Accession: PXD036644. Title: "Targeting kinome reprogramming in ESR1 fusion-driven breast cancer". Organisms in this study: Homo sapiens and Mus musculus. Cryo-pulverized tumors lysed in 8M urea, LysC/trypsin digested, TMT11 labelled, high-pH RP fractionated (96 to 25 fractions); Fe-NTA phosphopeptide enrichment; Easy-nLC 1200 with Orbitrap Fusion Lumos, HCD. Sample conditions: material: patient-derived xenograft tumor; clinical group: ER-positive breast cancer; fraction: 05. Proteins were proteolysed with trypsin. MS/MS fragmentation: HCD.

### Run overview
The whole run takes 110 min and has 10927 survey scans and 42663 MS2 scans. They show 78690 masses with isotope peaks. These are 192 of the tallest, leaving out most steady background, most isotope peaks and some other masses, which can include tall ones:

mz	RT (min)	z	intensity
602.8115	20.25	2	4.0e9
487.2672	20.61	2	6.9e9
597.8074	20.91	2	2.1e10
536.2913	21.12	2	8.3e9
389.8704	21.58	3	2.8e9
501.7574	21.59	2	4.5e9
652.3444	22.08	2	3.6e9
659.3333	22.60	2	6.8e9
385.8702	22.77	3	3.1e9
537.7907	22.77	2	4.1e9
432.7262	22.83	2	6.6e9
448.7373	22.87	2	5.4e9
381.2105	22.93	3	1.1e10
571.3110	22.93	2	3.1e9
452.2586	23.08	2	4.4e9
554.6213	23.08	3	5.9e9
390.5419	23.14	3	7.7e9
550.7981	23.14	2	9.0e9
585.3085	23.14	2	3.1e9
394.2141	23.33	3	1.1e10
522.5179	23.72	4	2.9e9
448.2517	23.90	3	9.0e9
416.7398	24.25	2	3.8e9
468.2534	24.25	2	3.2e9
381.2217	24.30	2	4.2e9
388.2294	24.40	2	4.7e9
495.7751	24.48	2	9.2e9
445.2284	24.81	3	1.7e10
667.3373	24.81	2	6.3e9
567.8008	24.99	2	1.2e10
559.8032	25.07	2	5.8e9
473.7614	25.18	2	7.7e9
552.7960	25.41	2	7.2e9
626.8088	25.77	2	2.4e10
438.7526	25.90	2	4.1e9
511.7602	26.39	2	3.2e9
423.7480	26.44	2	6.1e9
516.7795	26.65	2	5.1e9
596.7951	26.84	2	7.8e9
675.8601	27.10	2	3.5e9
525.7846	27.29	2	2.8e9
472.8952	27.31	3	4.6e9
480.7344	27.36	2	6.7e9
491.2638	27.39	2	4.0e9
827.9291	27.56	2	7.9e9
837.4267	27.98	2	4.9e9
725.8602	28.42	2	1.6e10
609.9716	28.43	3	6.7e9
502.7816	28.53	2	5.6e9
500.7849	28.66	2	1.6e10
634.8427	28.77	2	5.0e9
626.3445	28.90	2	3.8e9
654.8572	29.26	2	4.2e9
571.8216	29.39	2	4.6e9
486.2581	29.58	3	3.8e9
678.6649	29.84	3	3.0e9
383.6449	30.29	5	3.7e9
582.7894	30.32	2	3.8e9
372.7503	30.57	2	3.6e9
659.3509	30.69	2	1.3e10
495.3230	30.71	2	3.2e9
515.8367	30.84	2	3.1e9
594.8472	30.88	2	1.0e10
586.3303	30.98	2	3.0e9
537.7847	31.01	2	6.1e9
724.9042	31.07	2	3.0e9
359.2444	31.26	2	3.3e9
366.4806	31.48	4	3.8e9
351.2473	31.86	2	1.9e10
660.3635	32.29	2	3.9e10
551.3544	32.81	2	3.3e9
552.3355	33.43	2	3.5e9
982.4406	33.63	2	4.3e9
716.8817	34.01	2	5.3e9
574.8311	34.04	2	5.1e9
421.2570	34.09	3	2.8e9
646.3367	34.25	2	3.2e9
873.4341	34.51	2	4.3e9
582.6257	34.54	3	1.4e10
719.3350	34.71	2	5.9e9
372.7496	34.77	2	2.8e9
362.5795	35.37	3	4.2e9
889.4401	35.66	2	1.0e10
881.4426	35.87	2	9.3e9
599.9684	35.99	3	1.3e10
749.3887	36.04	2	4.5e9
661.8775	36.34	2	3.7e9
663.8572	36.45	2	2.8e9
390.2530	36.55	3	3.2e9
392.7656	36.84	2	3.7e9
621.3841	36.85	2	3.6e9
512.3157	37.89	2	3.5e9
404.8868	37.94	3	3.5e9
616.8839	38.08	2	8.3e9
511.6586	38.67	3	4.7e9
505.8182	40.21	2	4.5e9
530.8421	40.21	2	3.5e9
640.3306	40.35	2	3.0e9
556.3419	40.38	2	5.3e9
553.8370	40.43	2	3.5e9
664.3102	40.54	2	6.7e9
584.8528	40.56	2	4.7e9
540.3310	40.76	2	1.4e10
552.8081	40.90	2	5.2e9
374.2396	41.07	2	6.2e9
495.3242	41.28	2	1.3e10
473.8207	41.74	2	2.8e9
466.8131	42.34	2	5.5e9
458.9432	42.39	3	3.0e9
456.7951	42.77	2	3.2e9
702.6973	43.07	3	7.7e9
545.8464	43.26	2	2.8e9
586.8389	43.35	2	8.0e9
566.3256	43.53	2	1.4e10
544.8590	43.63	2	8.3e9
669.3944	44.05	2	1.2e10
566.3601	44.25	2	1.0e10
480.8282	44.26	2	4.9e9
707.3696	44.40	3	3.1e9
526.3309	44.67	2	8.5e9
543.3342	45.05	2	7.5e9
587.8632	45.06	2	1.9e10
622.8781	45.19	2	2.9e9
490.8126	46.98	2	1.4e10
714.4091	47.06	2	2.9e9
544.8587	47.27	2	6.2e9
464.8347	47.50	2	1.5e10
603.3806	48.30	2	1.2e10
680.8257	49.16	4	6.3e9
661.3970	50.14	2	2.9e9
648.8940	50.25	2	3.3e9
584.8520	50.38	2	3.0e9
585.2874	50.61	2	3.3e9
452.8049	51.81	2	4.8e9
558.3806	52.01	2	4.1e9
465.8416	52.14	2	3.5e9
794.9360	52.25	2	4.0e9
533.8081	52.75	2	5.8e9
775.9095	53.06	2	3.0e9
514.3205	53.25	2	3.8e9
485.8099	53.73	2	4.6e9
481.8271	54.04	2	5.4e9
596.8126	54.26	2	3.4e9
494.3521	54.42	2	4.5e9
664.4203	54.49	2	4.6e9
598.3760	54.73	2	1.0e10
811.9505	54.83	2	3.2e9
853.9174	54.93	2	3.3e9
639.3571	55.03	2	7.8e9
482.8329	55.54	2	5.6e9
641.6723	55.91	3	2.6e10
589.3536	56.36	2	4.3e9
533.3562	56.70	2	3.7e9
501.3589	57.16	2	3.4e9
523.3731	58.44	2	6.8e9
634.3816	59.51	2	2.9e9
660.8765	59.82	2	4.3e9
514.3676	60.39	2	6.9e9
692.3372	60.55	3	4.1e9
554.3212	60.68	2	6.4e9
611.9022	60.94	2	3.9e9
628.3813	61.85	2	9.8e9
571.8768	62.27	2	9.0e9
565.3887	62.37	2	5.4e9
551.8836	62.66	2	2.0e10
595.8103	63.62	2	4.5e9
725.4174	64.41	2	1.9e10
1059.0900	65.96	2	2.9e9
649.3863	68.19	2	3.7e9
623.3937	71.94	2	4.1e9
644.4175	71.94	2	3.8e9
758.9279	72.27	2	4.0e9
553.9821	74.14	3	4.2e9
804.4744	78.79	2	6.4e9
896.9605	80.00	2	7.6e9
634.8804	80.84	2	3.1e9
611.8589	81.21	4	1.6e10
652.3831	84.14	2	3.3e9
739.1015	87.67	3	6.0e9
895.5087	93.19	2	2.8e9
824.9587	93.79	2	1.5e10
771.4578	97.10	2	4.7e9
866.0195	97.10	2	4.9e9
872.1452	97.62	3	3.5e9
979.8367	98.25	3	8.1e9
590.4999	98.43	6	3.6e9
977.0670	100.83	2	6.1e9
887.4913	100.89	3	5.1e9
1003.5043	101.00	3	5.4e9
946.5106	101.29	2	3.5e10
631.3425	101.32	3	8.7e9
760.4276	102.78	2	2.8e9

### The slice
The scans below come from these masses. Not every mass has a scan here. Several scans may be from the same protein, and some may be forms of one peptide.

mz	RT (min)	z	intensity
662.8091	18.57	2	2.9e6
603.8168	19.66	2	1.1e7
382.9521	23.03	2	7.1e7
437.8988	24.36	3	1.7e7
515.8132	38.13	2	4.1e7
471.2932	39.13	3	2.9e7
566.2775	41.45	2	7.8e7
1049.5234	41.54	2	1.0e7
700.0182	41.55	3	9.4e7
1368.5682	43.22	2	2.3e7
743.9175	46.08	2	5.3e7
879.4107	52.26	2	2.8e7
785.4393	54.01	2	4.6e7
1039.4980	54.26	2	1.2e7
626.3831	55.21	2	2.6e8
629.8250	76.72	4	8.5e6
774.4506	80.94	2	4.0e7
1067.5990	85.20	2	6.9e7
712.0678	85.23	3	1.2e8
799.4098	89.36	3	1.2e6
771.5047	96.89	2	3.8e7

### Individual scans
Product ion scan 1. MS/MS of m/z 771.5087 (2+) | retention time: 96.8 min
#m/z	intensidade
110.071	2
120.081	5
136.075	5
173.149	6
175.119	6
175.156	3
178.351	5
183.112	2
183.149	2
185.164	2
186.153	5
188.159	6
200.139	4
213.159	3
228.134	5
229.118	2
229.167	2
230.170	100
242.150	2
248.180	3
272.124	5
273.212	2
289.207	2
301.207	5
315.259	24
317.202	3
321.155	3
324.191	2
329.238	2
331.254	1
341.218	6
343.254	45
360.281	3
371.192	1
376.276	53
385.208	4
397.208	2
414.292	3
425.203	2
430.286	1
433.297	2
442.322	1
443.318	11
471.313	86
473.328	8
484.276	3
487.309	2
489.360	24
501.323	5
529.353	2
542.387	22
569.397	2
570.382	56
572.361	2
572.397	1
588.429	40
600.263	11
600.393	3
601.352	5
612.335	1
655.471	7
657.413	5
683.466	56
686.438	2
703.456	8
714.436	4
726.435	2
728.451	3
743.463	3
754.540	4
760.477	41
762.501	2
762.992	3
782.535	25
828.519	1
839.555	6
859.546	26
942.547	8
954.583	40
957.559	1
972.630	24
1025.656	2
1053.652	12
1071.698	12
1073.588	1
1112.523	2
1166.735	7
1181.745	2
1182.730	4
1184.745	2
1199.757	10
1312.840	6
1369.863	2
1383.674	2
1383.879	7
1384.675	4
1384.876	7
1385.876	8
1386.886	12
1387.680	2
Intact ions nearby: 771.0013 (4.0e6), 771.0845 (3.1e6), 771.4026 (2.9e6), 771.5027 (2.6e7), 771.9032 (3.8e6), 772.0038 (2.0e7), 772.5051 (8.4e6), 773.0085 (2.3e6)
What it could be:
- (tmt)-LQVLVGDVLK(tmt) | 90%
From: Dimethyladenosine transferase (DIMT1, Q9UNQ2)
What each peak is:
  376.276 y1
  489.360 y2
  588.429 y3
  703.456 y4
  760.477 y5
  859.546 y6
  972.630 y7
  1071.698 y8
  1199.757 y9
  343.254 b1
  471.313 b2
  570.382 b3
  683.466 b4
  782.535 b5
  839.555 b6
  954.583 b7
  1053.652 b8
  1166.735 b9
  1181.745 y9-H2O
  1182.730 y9-NH3
  315.259 a1
  443.318 a2
  542.387 a3
  655.471 a4
  754.540 a5
  1025.656 a8
  762.501 p-H2O^2
  762.992 p-NH3^2
  185.164 internal VL-CO
  200.139 internal QV-CO
  213.159 internal VL
  228.134 internal QV
  272.124 internal VGD
  341.218 internal QVL
  371.192 internal VGDV
  385.208 internal LVGD
  230.170 tag ion

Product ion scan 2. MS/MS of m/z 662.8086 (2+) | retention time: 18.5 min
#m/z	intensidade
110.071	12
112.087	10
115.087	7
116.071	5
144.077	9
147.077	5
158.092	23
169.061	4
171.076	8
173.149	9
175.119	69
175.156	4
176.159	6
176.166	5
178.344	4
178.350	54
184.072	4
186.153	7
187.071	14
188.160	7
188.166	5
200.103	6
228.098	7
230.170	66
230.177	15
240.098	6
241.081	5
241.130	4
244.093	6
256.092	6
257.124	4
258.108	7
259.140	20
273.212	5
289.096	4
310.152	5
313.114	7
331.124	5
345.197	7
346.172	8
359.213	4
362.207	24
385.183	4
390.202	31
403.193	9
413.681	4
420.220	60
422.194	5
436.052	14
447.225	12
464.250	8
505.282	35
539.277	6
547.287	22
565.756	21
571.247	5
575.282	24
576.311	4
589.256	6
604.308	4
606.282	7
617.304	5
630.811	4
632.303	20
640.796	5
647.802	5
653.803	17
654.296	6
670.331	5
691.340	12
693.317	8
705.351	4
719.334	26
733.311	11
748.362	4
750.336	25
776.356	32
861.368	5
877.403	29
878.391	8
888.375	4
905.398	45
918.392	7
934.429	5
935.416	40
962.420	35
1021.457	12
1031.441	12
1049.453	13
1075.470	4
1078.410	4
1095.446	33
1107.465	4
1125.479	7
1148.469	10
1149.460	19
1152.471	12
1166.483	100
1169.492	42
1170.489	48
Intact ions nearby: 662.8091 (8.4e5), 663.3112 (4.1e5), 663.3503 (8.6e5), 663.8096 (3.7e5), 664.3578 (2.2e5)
What it could be:
- (tmt)-C(cam)GQGSGEGSTR | 99%
From: 182 kDa tankyrase-1-binding protein (Tnks1bp1, P58871, Mus musculus)
What each peak is:
  175.119 y1
  420.220 y4
  606.282 y6
  693.317 y7
  750.336 y8
  878.391 y9
  935.416 y10
  390.202 b1
  447.225 b2
  575.282 b3
  632.303 b4
  719.334 b5
  776.356 b6
  905.398 b7
  962.420 b8
  1049.453 b9
  158.092 y1-NH3
  259.140 y2-NH3
  346.172 y3-NH3
  403.193 y4-NH3
  589.256 y6-NH3
  733.311 y8-NH3
  861.368 y9-NH3
  918.392 y10-NH3
  888.375 b7-NH3
  1031.441 b9-H2O
  362.207 a1
  547.287 a3
  604.308 a4
  691.340 a5
  748.362 a6
  877.403 a7
  934.429 a8
  1021.457 a9
  653.803 p-H2O^2
  654.296 p-NH3^2
  169.061 internal GE-H2O
  187.071 internal GE
  244.093 internal GEG
  331.124 internal GSGE
  112.087 immonium R-NH3
  230.170 tag ion

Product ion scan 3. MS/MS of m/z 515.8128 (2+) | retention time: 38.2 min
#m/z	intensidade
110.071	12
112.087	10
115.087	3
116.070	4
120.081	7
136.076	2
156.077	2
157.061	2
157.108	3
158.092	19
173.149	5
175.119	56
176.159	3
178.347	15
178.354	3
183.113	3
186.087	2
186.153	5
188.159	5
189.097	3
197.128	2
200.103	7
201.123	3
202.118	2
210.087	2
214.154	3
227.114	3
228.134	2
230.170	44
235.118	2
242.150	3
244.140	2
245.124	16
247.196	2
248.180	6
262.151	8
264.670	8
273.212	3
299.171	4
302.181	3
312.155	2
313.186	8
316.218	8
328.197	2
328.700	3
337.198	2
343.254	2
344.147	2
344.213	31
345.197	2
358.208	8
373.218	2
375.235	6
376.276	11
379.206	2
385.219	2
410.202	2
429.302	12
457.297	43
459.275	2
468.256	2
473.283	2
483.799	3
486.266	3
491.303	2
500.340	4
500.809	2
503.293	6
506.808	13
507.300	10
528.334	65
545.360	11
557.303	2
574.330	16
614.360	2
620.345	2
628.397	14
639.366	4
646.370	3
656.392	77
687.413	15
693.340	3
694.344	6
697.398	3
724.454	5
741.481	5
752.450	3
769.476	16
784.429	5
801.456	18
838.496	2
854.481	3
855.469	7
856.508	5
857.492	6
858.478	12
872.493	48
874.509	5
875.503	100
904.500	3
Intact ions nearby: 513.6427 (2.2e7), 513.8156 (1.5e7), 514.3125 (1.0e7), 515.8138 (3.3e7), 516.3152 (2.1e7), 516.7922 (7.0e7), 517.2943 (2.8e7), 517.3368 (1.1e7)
What it could be:
- (tmt)-NLAQLSR | 99%
From: Eosinophil peroxidase (Epx, P49290, Mus musculus)
What each peak is:
  175.119 y1
  262.151 y2
  375.235 y3
  503.293 y4
  574.330 y5
  687.413 y6
  344.213 b1
  457.297 b2
  528.334 b3
  656.392 b4
  769.476 b5
  856.508 b6
  157.108 y1-H2O
  158.092 y1-NH3
  244.140 y2-H2O
  245.124 y2-NH3
  358.208 y3-NH3
  486.266 y4-NH3
  557.303 y5-NH3
  639.366 b4-NH3
  752.450 b5-NH3
  838.496 b6-H2O
  316.218 a1
  429.302 a2
  500.340 a3
  628.397 a4
  741.481 a5
  506.808 p-H2O^2
  507.300 p-NH3^2
  183.113 internal LS-H2O
  200.103 internal AQ
  201.123 internal LS
  214.154 internal QL-CO
  242.150 internal QL
  313.186 internal LAQ
  112.087 immonium R-NH3
  230.170 tag ion

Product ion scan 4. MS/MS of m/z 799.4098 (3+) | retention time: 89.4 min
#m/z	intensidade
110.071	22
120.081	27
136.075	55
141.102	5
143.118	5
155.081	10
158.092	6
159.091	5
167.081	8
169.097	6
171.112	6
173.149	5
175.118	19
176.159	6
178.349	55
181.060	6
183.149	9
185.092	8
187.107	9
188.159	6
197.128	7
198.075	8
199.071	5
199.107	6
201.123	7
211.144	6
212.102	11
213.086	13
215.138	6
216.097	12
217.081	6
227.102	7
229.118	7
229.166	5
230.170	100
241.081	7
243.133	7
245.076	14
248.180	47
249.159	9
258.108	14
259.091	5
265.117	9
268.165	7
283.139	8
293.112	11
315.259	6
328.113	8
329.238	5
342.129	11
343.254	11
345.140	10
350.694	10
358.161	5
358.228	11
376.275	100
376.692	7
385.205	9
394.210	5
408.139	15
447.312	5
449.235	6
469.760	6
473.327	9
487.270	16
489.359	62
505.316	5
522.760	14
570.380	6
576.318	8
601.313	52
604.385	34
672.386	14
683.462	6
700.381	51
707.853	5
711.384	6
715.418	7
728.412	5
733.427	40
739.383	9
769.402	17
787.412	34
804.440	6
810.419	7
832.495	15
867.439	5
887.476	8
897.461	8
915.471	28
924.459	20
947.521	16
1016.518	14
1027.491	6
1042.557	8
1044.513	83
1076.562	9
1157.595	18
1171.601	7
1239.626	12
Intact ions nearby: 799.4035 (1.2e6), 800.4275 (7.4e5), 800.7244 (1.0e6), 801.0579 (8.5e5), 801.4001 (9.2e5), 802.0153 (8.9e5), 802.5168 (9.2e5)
What it could be:
- (tmt)-QENVSQEIYEDVEDLK(tmt) | 99%
From: Cilia- and flagella-associated protein 97 (CFAP97, Q9P2B7)
What each peak is:
  376.275 y1
  489.359 y2
  604.385 y3
  733.427 y4
  832.495 y5
  947.521 y6
  1076.562 y7
  1239.626 y8
  358.228 b1
  487.270 b2
  601.313 b3
  700.381 b4
  787.412 b5
  915.471 b6
  1044.513 b7
  1157.595 b8
  715.418 y4-H2O
  769.402 b5-H2O
  897.461 b6-H2O
  1027.491 b7-NH3
  672.386 a4
  887.476 a6
  1016.518 a7
  169.097 internal VS-H2O
  187.107 internal VS
  201.123 internal VE-CO
  215.138 internal EI-CO
  216.097 internal SQ
  217.081 internal ED-CO
  229.118 internal VE
  243.133 internal EI
  245.076 internal ED
  258.108 internal QE
  265.117 internal YE-CO
  293.112 internal YE
  345.140 internal SQE
  358.161 internal EDL
  408.139 internal YED
  136.075 immonium Y
  230.170 tag ion

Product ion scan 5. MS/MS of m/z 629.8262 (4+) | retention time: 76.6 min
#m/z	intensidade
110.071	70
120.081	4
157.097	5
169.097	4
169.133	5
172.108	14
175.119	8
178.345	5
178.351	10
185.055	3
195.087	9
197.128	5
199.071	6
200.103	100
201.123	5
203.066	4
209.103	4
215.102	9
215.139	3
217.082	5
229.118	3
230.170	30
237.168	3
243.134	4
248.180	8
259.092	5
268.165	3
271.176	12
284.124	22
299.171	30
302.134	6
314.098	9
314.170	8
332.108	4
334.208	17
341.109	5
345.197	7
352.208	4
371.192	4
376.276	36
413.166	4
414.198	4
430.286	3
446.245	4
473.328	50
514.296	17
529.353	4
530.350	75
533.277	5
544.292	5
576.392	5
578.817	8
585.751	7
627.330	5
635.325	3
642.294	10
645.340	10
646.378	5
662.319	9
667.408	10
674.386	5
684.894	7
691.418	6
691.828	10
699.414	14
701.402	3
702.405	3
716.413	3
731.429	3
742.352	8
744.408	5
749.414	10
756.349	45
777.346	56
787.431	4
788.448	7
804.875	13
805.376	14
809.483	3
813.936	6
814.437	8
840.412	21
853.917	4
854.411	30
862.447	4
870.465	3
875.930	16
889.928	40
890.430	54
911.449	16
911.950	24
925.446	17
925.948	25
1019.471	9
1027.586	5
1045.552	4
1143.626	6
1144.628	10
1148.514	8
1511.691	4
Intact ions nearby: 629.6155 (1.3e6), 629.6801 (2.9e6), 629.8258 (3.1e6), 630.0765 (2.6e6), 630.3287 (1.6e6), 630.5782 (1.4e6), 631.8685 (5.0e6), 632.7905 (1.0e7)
What it could be: unknown

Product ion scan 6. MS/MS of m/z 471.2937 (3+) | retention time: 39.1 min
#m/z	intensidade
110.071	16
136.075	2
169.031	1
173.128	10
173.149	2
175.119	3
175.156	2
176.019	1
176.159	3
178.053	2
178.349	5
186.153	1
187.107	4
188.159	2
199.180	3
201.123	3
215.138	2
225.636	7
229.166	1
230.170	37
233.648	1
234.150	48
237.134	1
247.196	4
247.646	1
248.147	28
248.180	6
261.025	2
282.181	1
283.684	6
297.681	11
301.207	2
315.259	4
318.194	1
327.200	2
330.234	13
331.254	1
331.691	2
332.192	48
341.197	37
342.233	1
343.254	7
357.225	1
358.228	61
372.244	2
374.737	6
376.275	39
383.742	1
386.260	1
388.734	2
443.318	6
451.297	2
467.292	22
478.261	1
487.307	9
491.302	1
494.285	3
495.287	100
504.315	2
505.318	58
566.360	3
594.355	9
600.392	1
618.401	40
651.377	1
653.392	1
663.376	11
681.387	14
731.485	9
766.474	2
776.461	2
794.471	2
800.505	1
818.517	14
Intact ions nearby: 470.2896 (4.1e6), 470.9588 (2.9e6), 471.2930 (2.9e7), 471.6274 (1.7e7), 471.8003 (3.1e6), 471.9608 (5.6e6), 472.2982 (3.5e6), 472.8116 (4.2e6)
What it could be:
- (tmt)-QHVSIIEK(tmt) | 99%
From: Lanosterol 14-alpha demethylase (CYP51A1, Q16850)
What each peak is:
  376.275 y1
  505.318 y2
  618.401 y3
  731.485 y4
  818.517 y5
  358.228 b1
  495.287 b2
  248.147 b2^2
  594.355 b3
  297.681 b3^2
  681.387 b4
  341.197 b4^2
  794.471 b5
  487.307 y2-H2O
  600.392 y3-H2O
  800.505 y5-H2O
  478.261 b2-NH3
  663.376 b4-H2O
  332.192 b4-H2O^2
  776.461 b5-H2O
  388.734 b5-H2O^2
  330.234 a1
  467.292 a2
  566.360 a3
  653.392 a4
  766.474 a5
  173.128 internal SI-CO
  187.107 internal VS
  201.123 internal SI
  237.134 internal HV
  110.071 immonium H
  230.170 tag ion

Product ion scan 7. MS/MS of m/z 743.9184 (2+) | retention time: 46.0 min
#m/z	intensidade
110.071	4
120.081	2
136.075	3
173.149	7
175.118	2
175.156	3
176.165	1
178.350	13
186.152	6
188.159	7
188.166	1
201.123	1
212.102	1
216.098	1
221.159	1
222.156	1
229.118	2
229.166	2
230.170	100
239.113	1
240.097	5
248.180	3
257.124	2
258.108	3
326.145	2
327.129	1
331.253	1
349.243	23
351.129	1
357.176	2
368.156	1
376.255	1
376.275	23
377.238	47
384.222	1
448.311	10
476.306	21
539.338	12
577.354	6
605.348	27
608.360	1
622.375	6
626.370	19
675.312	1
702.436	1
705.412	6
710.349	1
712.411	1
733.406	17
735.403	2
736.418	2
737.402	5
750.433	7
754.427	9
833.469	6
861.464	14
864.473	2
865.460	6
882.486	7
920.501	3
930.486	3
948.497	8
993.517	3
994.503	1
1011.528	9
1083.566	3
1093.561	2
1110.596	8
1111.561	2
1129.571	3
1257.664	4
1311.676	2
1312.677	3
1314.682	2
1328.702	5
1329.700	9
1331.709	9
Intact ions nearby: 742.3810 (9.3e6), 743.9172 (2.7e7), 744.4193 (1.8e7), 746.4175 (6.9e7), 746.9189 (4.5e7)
What it could be:
- (tmt)-FVEQQSYK(tmt) | 99%
From: Protein SCAF11 (SCAF11, Q99590)
What each peak is:
  376.275 y1
  539.338 y2
  626.370 y3
  754.427 y4
  882.486 y5
  1011.528 y6
  1110.596 y7
  377.238 b1
  476.306 b2
  605.348 b3
  733.406 b4
  861.464 b5
  948.497 b6
  1111.561 b7
  608.360 y3-H2O
  736.418 y4-H2O
  737.402 y4-NH3
  864.473 y5-H2O
  865.460 y5-NH3
  993.517 y6-H2O
  994.503 y6-NH3
  930.486 b6-H2O
  349.243 a1
  448.311 a2
  577.354 a3
  705.412 a4
  833.469 a5
  920.501 a6
  1083.566 a7
  735.403 p-NH3^2
  201.123 internal VE-CO
  216.098 internal QS
  229.118 internal VE
  240.097 internal EQ-H2O
  257.124 internal QQ
  258.108 internal EQ
  357.176 internal VEQ
  120.081 immonium F
  136.075 immonium Y
  230.170 tag ion

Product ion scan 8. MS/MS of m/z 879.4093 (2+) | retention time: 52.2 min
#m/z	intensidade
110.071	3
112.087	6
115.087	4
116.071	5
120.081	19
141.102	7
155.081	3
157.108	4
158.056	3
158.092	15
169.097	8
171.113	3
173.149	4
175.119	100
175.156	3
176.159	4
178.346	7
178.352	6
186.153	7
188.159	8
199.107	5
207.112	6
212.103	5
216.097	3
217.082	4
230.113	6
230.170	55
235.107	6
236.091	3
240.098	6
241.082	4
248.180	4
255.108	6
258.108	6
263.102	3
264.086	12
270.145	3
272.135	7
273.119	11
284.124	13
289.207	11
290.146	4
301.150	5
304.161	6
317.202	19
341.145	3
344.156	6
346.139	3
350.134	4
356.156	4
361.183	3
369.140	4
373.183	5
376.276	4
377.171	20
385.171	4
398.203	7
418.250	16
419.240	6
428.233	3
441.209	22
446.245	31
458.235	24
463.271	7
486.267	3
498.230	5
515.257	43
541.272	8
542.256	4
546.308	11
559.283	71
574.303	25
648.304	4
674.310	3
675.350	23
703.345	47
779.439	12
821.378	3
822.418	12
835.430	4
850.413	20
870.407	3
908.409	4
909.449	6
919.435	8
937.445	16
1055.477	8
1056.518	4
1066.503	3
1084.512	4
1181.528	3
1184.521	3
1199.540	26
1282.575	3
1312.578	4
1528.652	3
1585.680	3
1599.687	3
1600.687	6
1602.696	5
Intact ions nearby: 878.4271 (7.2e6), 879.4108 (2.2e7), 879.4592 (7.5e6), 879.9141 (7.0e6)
What it could be:
- (tmt)-SEQEFSFDTPADR | 99%
From: Protein SCAF11 (SCAF11, Q99590)
What each peak is:
  175.119 y1
  290.146 y2
  361.183 y3
  458.235 y4
  559.283 y5
  674.310 y6
  821.378 y7
  908.409 y8
  1055.477 y9
  1184.521 y10
  1312.578 y11
  317.202 b1
  446.245 b2
  574.303 b3
  703.345 b4
  850.413 b5
  937.445 b6
  1084.512 b7
  1199.540 b8
  157.108 y1-H2O
  158.092 y1-NH3
  272.135 y2-H2O
  273.119 y2-NH3
  344.156 y3-NH3
  441.209 y4-NH3
  541.272 y5-H2O
  542.256 y5-NH3
  428.233 b2-H2O
  919.435 b6-H2O
  1066.503 b7-H2O
  1181.528 b8-H2O
  1282.575 b9-H2O
  289.207 a1
  418.250 a2
  546.308 a3
  675.350 a4
  822.418 a5
  909.449 a6
  1056.518 a7
  870.407 p-H2O^2
  141.102 internal PA-CO
  169.097 internal PA
  171.113 internal TP-CO
  199.107 internal TP
  207.112 internal FS-CO
  217.082 internal DT
  230.113 internal EQ-CO
  235.107 internal FS
  240.098 internal EQ-H2O
  258.108 internal EQ
  263.102 internal FD
  270.145 internal TPA
  284.124 internal PAD
  350.134 internal SFD
  385.171 internal DTPA
  112.087 immonium R-NH3
  120.081 immonium F
  230.170 tag ion

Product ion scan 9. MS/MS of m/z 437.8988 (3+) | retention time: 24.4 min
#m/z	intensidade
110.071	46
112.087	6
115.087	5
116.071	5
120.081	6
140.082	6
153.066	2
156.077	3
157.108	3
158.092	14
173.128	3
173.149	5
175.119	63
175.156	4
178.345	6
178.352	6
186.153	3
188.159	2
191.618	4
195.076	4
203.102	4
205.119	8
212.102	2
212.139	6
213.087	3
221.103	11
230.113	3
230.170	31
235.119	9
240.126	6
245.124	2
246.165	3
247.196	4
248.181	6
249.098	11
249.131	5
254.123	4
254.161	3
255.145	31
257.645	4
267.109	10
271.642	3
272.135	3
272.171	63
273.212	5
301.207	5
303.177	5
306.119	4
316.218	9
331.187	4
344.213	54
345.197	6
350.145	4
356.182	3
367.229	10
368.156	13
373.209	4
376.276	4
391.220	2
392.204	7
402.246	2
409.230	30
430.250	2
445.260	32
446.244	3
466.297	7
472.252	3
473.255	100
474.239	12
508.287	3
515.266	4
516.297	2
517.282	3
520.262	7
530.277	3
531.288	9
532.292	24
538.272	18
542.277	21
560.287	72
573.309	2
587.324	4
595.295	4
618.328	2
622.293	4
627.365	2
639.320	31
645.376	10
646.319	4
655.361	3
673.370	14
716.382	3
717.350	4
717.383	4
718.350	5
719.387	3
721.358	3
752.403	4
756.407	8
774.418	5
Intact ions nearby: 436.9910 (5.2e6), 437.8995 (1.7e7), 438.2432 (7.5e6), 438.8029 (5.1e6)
What it could be:
- (tmt)-NESLTEHPR | 99%
From: Protein SCAF11 (SCAF11, Q99590)
What each peak is:
  175.119 y1
  272.171 y2
  409.230 y3
  205.119 y3^2
  538.272 y4
  639.320 y5
  752.403 y6
  344.213 b1
  473.255 b2
  560.287 b3
  673.370 b4
  774.418 b5
  157.108 y1-H2O
  158.092 y1-NH3
  254.161 y2-H2O
  255.145 y2-NH3
  391.220 y3-H2O
  392.204 y3-NH3
  520.262 y4-H2O
  622.293 y5-NH3
  542.277 b3-H2O
  655.361 b4-H2O
  756.407 b5-H2O
  316.218 a1
  445.260 a2
  532.292 a3
  645.376 a4
  235.119 internal HP
  249.098 internal EH-H2O
  267.109 internal EH
  350.145 internal TEH-H2O
  368.156 internal TEH
  110.071 immonium H
  112.087 immonium R-NH3
  230.170 tag ion

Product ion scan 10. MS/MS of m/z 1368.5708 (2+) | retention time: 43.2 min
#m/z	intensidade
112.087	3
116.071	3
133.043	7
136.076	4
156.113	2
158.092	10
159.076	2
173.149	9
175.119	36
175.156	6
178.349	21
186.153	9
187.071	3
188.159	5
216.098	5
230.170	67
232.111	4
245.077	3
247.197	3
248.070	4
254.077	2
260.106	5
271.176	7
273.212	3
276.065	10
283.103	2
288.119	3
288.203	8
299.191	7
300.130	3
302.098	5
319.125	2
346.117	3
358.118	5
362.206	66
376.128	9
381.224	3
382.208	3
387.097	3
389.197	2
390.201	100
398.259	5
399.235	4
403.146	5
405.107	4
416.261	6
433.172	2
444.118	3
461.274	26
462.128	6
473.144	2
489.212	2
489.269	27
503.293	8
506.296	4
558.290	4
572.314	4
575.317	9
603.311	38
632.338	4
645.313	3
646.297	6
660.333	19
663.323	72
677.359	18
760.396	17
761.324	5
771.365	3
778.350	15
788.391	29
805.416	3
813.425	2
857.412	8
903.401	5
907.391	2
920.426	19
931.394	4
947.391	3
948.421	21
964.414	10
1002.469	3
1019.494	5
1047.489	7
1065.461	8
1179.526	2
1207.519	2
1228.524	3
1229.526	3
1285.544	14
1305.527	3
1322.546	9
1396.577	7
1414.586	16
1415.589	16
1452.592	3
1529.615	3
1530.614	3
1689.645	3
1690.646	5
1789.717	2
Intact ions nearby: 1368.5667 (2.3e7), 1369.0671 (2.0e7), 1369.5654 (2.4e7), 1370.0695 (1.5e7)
What it could be:
- (tmt)-C(cam)VNGQC(cam)VC(cam)DEGYTGEDC(cam)SQLR | 99%
From: Tenascin (TNC, P24821)
What each peak is:
  175.119 y1
  288.203 y2
  416.261 y3
  503.293 y4
  663.323 y5
  778.350 y6
  907.391 y7
  964.414 y8
  1065.461 y9
  1228.524 y10
  1285.544 y11
  1414.586 y12
  1529.615 y13
  1689.645 y14
  390.201 b1
  489.269 b2
  603.311 b3
  660.333 b4
  788.391 b5
  948.421 b6
  1047.489 b7
  1207.519 b8
  1322.546 b9
  158.092 y1-NH3
  271.176 y2-NH3
  399.235 y3-NH3
  645.313 y5-H2O
  646.297 y5-NH3
  761.324 y6-NH3
  947.391 y8-NH3
  1396.577 y12-H2O
  771.365 b5-NH3
  931.394 b6-NH3
  1305.527 b9-NH3
  362.206 a1
  461.274 a2
  575.317 a3
  632.338 a4
  760.396 a5
  920.426 a6
  1019.494 a7
  1179.526 a8
  159.076 internal TG
  187.071 internal EG
  216.098 internal SQ
  232.111 internal C(cam)V-CO
  245.077 internal DE
  248.070 internal C(cam)S
  260.106 internal C(cam)V
  276.065 internal C(cam)D
  288.119 internal TGE
  300.130 internal NGQ
  302.098 internal DEG
  346.117 internal GQC(cam)
  358.118 internal C(cam)SQ-H2O
  376.128 internal C(cam)SQ
  387.097 internal C(cam)DE-H2O
  403.146 internal TGED
  405.107 internal C(cam)DE
  462.128 internal C(cam)DEG
  489.212 internal C(cam)SQL
  112.087 immonium R-NH3
  133.043 immonium C(cam)
  136.076 immonium Y
  230.170 tag ion
  1229.526 y10 iso1
  1415.589 y12 iso1
  1530.614 y13 iso1
  1690.646 y14 iso1

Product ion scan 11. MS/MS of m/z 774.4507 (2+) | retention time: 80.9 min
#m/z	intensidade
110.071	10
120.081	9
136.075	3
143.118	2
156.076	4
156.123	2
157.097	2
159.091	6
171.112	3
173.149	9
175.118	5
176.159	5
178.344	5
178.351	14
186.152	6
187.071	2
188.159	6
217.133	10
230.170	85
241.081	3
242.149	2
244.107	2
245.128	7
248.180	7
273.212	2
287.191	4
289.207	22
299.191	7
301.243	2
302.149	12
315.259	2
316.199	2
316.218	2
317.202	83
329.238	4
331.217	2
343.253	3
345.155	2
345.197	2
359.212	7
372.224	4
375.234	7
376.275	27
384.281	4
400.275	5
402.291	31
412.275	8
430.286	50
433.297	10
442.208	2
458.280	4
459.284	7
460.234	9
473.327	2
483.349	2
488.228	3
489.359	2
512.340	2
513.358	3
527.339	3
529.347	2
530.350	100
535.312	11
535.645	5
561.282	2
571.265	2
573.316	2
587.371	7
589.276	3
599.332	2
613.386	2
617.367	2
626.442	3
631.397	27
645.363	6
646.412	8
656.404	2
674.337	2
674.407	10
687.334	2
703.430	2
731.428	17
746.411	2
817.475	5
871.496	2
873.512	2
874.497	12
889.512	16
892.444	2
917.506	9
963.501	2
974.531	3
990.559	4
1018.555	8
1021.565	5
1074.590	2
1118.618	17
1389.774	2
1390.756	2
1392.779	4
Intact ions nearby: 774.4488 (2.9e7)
What it could be:
- (tmt)-SLPFGWTPGK(tmt) | 99%
From: Eosinophil peroxidase (Epx, P49290, Mus musculus) (or a close relative)
What each peak is:
  376.275 y1
  433.297 y2
  530.350 y3
  631.397 y4
  817.475 y5
  874.497 y6
  1021.565 y7
  1118.618 y8
  317.202 b1
  430.286 b2
  527.339 b3
  674.407 b4
  731.428 b5
  917.506 b6
  1018.555 b7
  512.340 y3-H2O
  613.386 y4-H2O
  412.275 b2-H2O
  289.207 a1
  402.291 a2
  646.412 a4
  703.430 a5
  889.512 a6
  990.559 a7
  217.133 internal PF-CO
  244.107 internal GW
  245.128 internal PF
  302.149 internal PFG
  345.155 internal GWT
  442.208 internal GWTP
  488.228 internal PFGW
  589.276 internal PFGWT
  120.081 immonium F
  159.091 immonium W
  230.170 tag ion

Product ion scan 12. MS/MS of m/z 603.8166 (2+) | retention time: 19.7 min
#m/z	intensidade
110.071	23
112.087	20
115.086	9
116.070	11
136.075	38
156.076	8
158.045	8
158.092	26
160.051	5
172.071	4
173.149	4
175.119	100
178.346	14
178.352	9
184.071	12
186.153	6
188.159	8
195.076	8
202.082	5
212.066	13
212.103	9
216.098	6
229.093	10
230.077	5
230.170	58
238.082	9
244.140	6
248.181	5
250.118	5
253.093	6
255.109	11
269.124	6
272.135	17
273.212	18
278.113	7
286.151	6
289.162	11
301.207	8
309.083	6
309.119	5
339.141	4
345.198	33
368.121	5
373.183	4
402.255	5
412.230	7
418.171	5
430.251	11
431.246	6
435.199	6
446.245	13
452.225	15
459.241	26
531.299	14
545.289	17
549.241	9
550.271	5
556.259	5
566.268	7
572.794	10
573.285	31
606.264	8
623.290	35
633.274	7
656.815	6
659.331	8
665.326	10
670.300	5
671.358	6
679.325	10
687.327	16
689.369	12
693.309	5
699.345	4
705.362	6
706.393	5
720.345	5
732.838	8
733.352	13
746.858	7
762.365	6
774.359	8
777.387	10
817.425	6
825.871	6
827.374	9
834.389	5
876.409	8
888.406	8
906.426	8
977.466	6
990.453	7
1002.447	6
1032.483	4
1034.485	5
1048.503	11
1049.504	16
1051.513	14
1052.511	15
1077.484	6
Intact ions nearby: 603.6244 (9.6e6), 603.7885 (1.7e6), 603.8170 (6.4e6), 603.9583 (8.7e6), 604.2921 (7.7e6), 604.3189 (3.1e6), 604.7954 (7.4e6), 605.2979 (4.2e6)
What it could be:
- (tmt)-AETASQSQR | 99%
From: Protein SCAF11 (SCAF11, Q99590)
What each peak is:
  175.119 y1
  777.387 y7
  906.426 y8
  301.207 b1
  430.251 b2
  531.299 b3
  689.369 b5
  817.425 b6
  158.092 y1-NH3
  286.151 y2-NH3
  373.183 y3-NH3
  671.358 b5-H2O
  273.212 a1
  402.255 a2
  112.087 immonium R-NH3
  230.170 tag ion

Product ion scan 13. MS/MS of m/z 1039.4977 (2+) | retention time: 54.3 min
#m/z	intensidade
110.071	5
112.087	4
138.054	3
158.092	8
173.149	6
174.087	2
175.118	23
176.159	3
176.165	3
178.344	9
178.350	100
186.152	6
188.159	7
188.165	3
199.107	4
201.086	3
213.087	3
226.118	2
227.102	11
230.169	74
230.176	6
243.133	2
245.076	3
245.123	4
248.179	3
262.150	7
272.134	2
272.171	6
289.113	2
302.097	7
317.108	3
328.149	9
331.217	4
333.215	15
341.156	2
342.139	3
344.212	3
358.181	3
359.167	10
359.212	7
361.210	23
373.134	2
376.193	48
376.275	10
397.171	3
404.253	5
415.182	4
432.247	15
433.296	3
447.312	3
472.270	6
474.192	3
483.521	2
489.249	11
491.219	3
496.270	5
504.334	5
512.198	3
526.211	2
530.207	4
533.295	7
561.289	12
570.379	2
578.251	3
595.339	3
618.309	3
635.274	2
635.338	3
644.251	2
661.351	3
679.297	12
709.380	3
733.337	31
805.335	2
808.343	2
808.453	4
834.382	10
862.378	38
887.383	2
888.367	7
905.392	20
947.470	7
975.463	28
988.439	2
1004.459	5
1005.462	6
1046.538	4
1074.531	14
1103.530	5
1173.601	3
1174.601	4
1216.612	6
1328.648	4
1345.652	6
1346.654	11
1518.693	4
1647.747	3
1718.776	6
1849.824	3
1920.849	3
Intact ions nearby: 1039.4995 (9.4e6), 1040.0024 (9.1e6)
What it could be:
- (tmt)-MAEGDELVVPETSDNSR | 99%
From: Serine/threonine-protein kinase MRCK alpha (CDC42BPA, Q5VT25)
What each peak is:
  175.118 y1
  262.150 y2
  376.193 y3
  491.219 y4
  578.251 y5
  679.297 y6
  808.343 y7
  905.392 y8
  1004.459 y9
  1103.530 y10
  1216.612 y11
  1345.652 y12
  361.210 b1
  432.247 b2
  561.289 b3
  618.309 b4
  733.337 b5
  862.378 b6
  975.463 b7
  1074.531 b8
  1173.601 b9
  158.092 y1-NH3
  245.123 y2-NH3
  358.181 y3-H2O
  359.167 y3-NH3
  474.192 y4-NH3
  887.383 y8-H2O
  888.367 y8-NH3
  333.215 a1
  404.253 a2
  533.295 a3
  834.382 a6
  947.470 a7
  1046.538 a8
  199.107 internal PE-CO
  201.086 internal AE
  227.102 internal PE
  243.133 internal EL
  245.076 internal DE
  302.097 internal EGD
  317.108 internal SDN
  328.149 internal PET
  373.134 internal AEGD
  415.182 internal GDEL
  530.207 internal PETSD
  644.251 internal PETSDN
  112.087 immonium R-NH3
  230.169 tag ion
  1005.462 y9 iso1

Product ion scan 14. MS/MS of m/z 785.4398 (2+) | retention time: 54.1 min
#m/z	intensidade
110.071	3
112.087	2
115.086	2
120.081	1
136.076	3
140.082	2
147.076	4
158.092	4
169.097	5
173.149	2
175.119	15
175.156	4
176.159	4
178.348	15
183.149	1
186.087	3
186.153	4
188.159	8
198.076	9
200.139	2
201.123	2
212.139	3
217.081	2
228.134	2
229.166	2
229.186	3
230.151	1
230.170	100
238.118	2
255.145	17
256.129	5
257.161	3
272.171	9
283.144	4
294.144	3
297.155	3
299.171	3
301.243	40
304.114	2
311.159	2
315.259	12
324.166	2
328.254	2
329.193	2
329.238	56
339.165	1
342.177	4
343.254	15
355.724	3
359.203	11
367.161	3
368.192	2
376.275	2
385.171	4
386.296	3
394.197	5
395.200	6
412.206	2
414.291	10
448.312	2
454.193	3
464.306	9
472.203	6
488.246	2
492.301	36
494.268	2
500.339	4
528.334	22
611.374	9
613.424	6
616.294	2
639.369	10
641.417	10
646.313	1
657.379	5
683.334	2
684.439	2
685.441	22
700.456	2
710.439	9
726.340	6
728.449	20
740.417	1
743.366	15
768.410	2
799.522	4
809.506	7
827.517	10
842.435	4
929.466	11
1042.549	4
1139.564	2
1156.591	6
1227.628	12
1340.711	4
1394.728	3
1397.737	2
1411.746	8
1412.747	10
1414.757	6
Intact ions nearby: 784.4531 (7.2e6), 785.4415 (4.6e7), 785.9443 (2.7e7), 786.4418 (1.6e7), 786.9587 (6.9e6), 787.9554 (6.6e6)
What it could be:
- (tmt)-LANISVPASESPR | 99%
From: 182 kDa tankyrase-1-binding protein (Tnks1bp1, P58871, Mus musculus)
What each peak is:
  175.119 y1
  272.171 y2
  359.203 y3
  488.246 y4
  646.313 y6
  743.366 y7
  842.435 y8
  929.466 y9
  1042.549 y10
  1156.591 y11
  1227.628 y12
  343.254 b1
  414.291 b2
  528.334 b3
  641.417 b4
  728.449 b5
  827.517 b6
  158.092 y1-NH3
  255.145 y2-NH3
  342.177 y3-NH3
  726.340 y7-NH3
  1139.564 y11-NH3
  710.439 b5-H2O
  809.506 b6-H2O
  315.259 a1
  386.296 a2
  500.339 a3
  613.424 a4
  700.456 a5
  799.522 a6
  238.118 internal PAS-H2O
  256.129 internal PAS
  299.171 internal ANI
  304.114 internal SES
  385.171 internal PASE
  472.203 internal PASES
  112.087 immonium R-NH3
  230.170 tag ion

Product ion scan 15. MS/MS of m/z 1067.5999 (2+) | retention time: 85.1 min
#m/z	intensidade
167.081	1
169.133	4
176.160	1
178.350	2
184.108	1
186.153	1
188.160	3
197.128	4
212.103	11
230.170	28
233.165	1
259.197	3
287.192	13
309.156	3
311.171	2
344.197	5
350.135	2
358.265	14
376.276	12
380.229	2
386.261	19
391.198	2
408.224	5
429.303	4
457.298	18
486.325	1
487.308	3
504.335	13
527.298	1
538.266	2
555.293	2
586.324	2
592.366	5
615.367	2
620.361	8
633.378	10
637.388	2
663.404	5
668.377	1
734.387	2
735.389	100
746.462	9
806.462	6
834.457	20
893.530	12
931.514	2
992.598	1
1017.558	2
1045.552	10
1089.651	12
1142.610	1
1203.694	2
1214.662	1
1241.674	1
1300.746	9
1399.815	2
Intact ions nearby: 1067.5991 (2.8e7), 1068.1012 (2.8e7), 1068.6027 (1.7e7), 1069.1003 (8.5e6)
What it could be:
- (tmt)-GVAYDVPNPVFLEQK(tmt) | 99%
From: Lanosterol 14-alpha demethylase (CYP51A1, Q16850)
What each peak is:
  376.276 y1
  504.335 y2
  633.378 y3
  746.462 y4
  893.530 y5
  992.598 y6
  1089.651 y7
  1203.694 y8
  1300.746 y9
  1399.815 y10
  287.192 b1
  386.261 b2
  457.298 b3
  620.361 b4
  735.389 b5
  834.457 b6
  931.514 b7
  1045.552 b8
  1142.610 b9
  1241.674 b10
  486.325 y2-H2O
  487.308 y2-NH3
  615.367 y3-H2O
  259.197 a1
  358.265 a2
  429.303 a3
  592.366 a4
  806.462 a6
  1017.558 a8
  169.133 internal VP-CO
  184.108 internal PN-CO
  197.128 internal VP
  212.103 internal PN
  309.156 internal PNP
  311.171 internal VPN
  344.197 internal PVF
  350.135 internal AYD
  408.224 internal VPNP
  555.293 internal PNPVF
  586.324 internal PVFLE
  668.377 internal PNPVFL
  230.170 tag ion

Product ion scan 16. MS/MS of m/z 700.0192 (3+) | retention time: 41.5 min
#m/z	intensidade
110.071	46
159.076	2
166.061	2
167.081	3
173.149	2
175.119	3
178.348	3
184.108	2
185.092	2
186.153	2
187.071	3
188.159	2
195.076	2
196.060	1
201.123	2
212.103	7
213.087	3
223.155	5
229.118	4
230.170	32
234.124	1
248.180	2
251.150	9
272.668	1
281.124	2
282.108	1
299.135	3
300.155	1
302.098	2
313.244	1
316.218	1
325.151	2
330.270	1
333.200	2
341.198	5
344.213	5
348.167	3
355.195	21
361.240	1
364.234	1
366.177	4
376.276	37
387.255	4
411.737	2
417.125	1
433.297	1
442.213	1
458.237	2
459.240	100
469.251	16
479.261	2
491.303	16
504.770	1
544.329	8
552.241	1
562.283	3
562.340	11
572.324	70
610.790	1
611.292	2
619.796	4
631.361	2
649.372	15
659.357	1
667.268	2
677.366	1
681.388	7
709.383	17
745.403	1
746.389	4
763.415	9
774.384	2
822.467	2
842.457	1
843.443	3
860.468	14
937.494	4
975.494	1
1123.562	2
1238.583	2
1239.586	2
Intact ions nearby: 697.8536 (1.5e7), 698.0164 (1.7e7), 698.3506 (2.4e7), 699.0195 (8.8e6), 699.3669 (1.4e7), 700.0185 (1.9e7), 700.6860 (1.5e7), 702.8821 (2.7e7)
What it could be:
- (tmt)-NDIHLDADDPNSADK(tmt) | 99%
From: Protein SCAF11 (SCAF11, Q99590)
What each peak is:
  376.276 y1
  491.303 y2
  562.340 y3
  649.372 y4
  763.415 y5
  860.468 y6
  975.494 y7
  344.213 b1
  459.240 b2
  572.324 b3
  709.383 b4
  355.195 b4^2
  822.467 b5
  411.737 b5^2
  937.494 b6
  469.251 b6^2
  504.770 b7^2
  1123.562 b8
  562.283 b8^2
  1238.583 b9
  619.796 b9^2
  272.668 y3-H2O^2
  631.361 y4-H2O
  745.403 y5-H2O
  746.389 y5-NH3
  842.457 y6-H2O
  843.443 y6-NH3
  442.213 b2-NH3
  610.790 b9-H2O^2
  316.218 a1
  544.329 a3
  681.388 a4
  159.076 internal SA
  184.108 internal PN-CO
  185.092 internal DP-CO
  187.071 internal DA
  201.123 internal DI-CO
  212.103 internal PN
  213.087 internal DP
  223.155 internal IH-CO
  229.118 internal DI
  251.150 internal IH
  281.124 internal PNS-H2O
  299.135 internal PNS
  300.155 internal LDA
  302.098 internal DAD
  364.234 internal IHL
  366.177 internal DIH
  417.125 internal DADD
  479.261 internal DIHL
  110.071 immonium H
  230.170 tag ion
  1239.586 b9 iso1

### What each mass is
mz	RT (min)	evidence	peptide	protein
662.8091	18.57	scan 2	(tmt)-C(cam)GQGSGEGSTR	Tnks1bp1
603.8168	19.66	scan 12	(tmt)-AETASQSQR	SCAF11
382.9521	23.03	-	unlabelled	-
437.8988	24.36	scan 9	(tmt)-NESLTEHPR	SCAF11
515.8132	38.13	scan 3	(tmt)-NLAQLSR	Epx
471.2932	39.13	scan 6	(tmt)-QHVSIIEK(tmt)	CYP51A1
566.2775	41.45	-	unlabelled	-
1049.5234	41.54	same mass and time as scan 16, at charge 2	(tmt)-NDIHLDADDPNSADK(tmt)	SCAF11
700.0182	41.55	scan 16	(tmt)-NDIHLDADDPNSADK(tmt)	SCAF11
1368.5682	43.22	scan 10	(tmt)-C(cam)VNGQC(cam)VC(cam)DEGYTGEDC(cam)SQLR	TNC
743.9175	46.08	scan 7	(tmt)-FVEQQSYK(tmt)	SCAF11
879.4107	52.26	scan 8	(tmt)-SEQEFSFDTPADR	SCAF11
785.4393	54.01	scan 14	(tmt)-LANISVPASESPR	Tnks1bp1
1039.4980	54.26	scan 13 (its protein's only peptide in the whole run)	(tmt)-MAEGDELVVPETSDNSR	CDC42BPA (rests on one peptide)
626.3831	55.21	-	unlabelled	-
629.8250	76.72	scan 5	unlabelled	-
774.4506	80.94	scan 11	(tmt)-SLPFGWTPGK(tmt)	Epx (or a close relative)
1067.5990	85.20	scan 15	(tmt)-GVAYDVPNPVFLEQK(tmt)	CYP51A1
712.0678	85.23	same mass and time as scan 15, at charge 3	(tmt)-GVAYDVPNPVFLEQK(tmt)	CYP51A1
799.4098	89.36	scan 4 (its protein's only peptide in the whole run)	(tmt)-QENVSQEIYEDVEDLK(tmt)	CFAP97 (rests on one peptide)
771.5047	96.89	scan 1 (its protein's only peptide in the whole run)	(tmt)-LQVLVGDVLK(tmt)	DIMT1 (rests on one peptide)

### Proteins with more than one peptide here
- Scans 2 and 14: 2 peptides of 182 kDa tankyrase-1-binding protein (Tnks1bp1, P58871, Mus musculus). These scans cover residues 290-302 and 779-789 of its 1720 residues.
- Scans 3 and 11: 2 peptides of Eosinophil peroxidase (Epx, P49290, Mus musculus). These scans cover residues 181-190 and 586-592 of its 716 residues. 1 of the peptides could also come from a close relative.
- Scans 6 and 15: 2 peptides of Lanosterol 14-alpha demethylase (CYP51A1, Q16850). These scans cover residues 148-162 and 176-183 of its 509 residues.
- Scans 7, 8, 9, 12 and 16: 5 peptides of Protein SCAF11 (SCAF11, Q99590). These scans cover residues 329-337, 685-693, 1001-1015, 1117-1124 and 1127-1139 of its 1463 residues.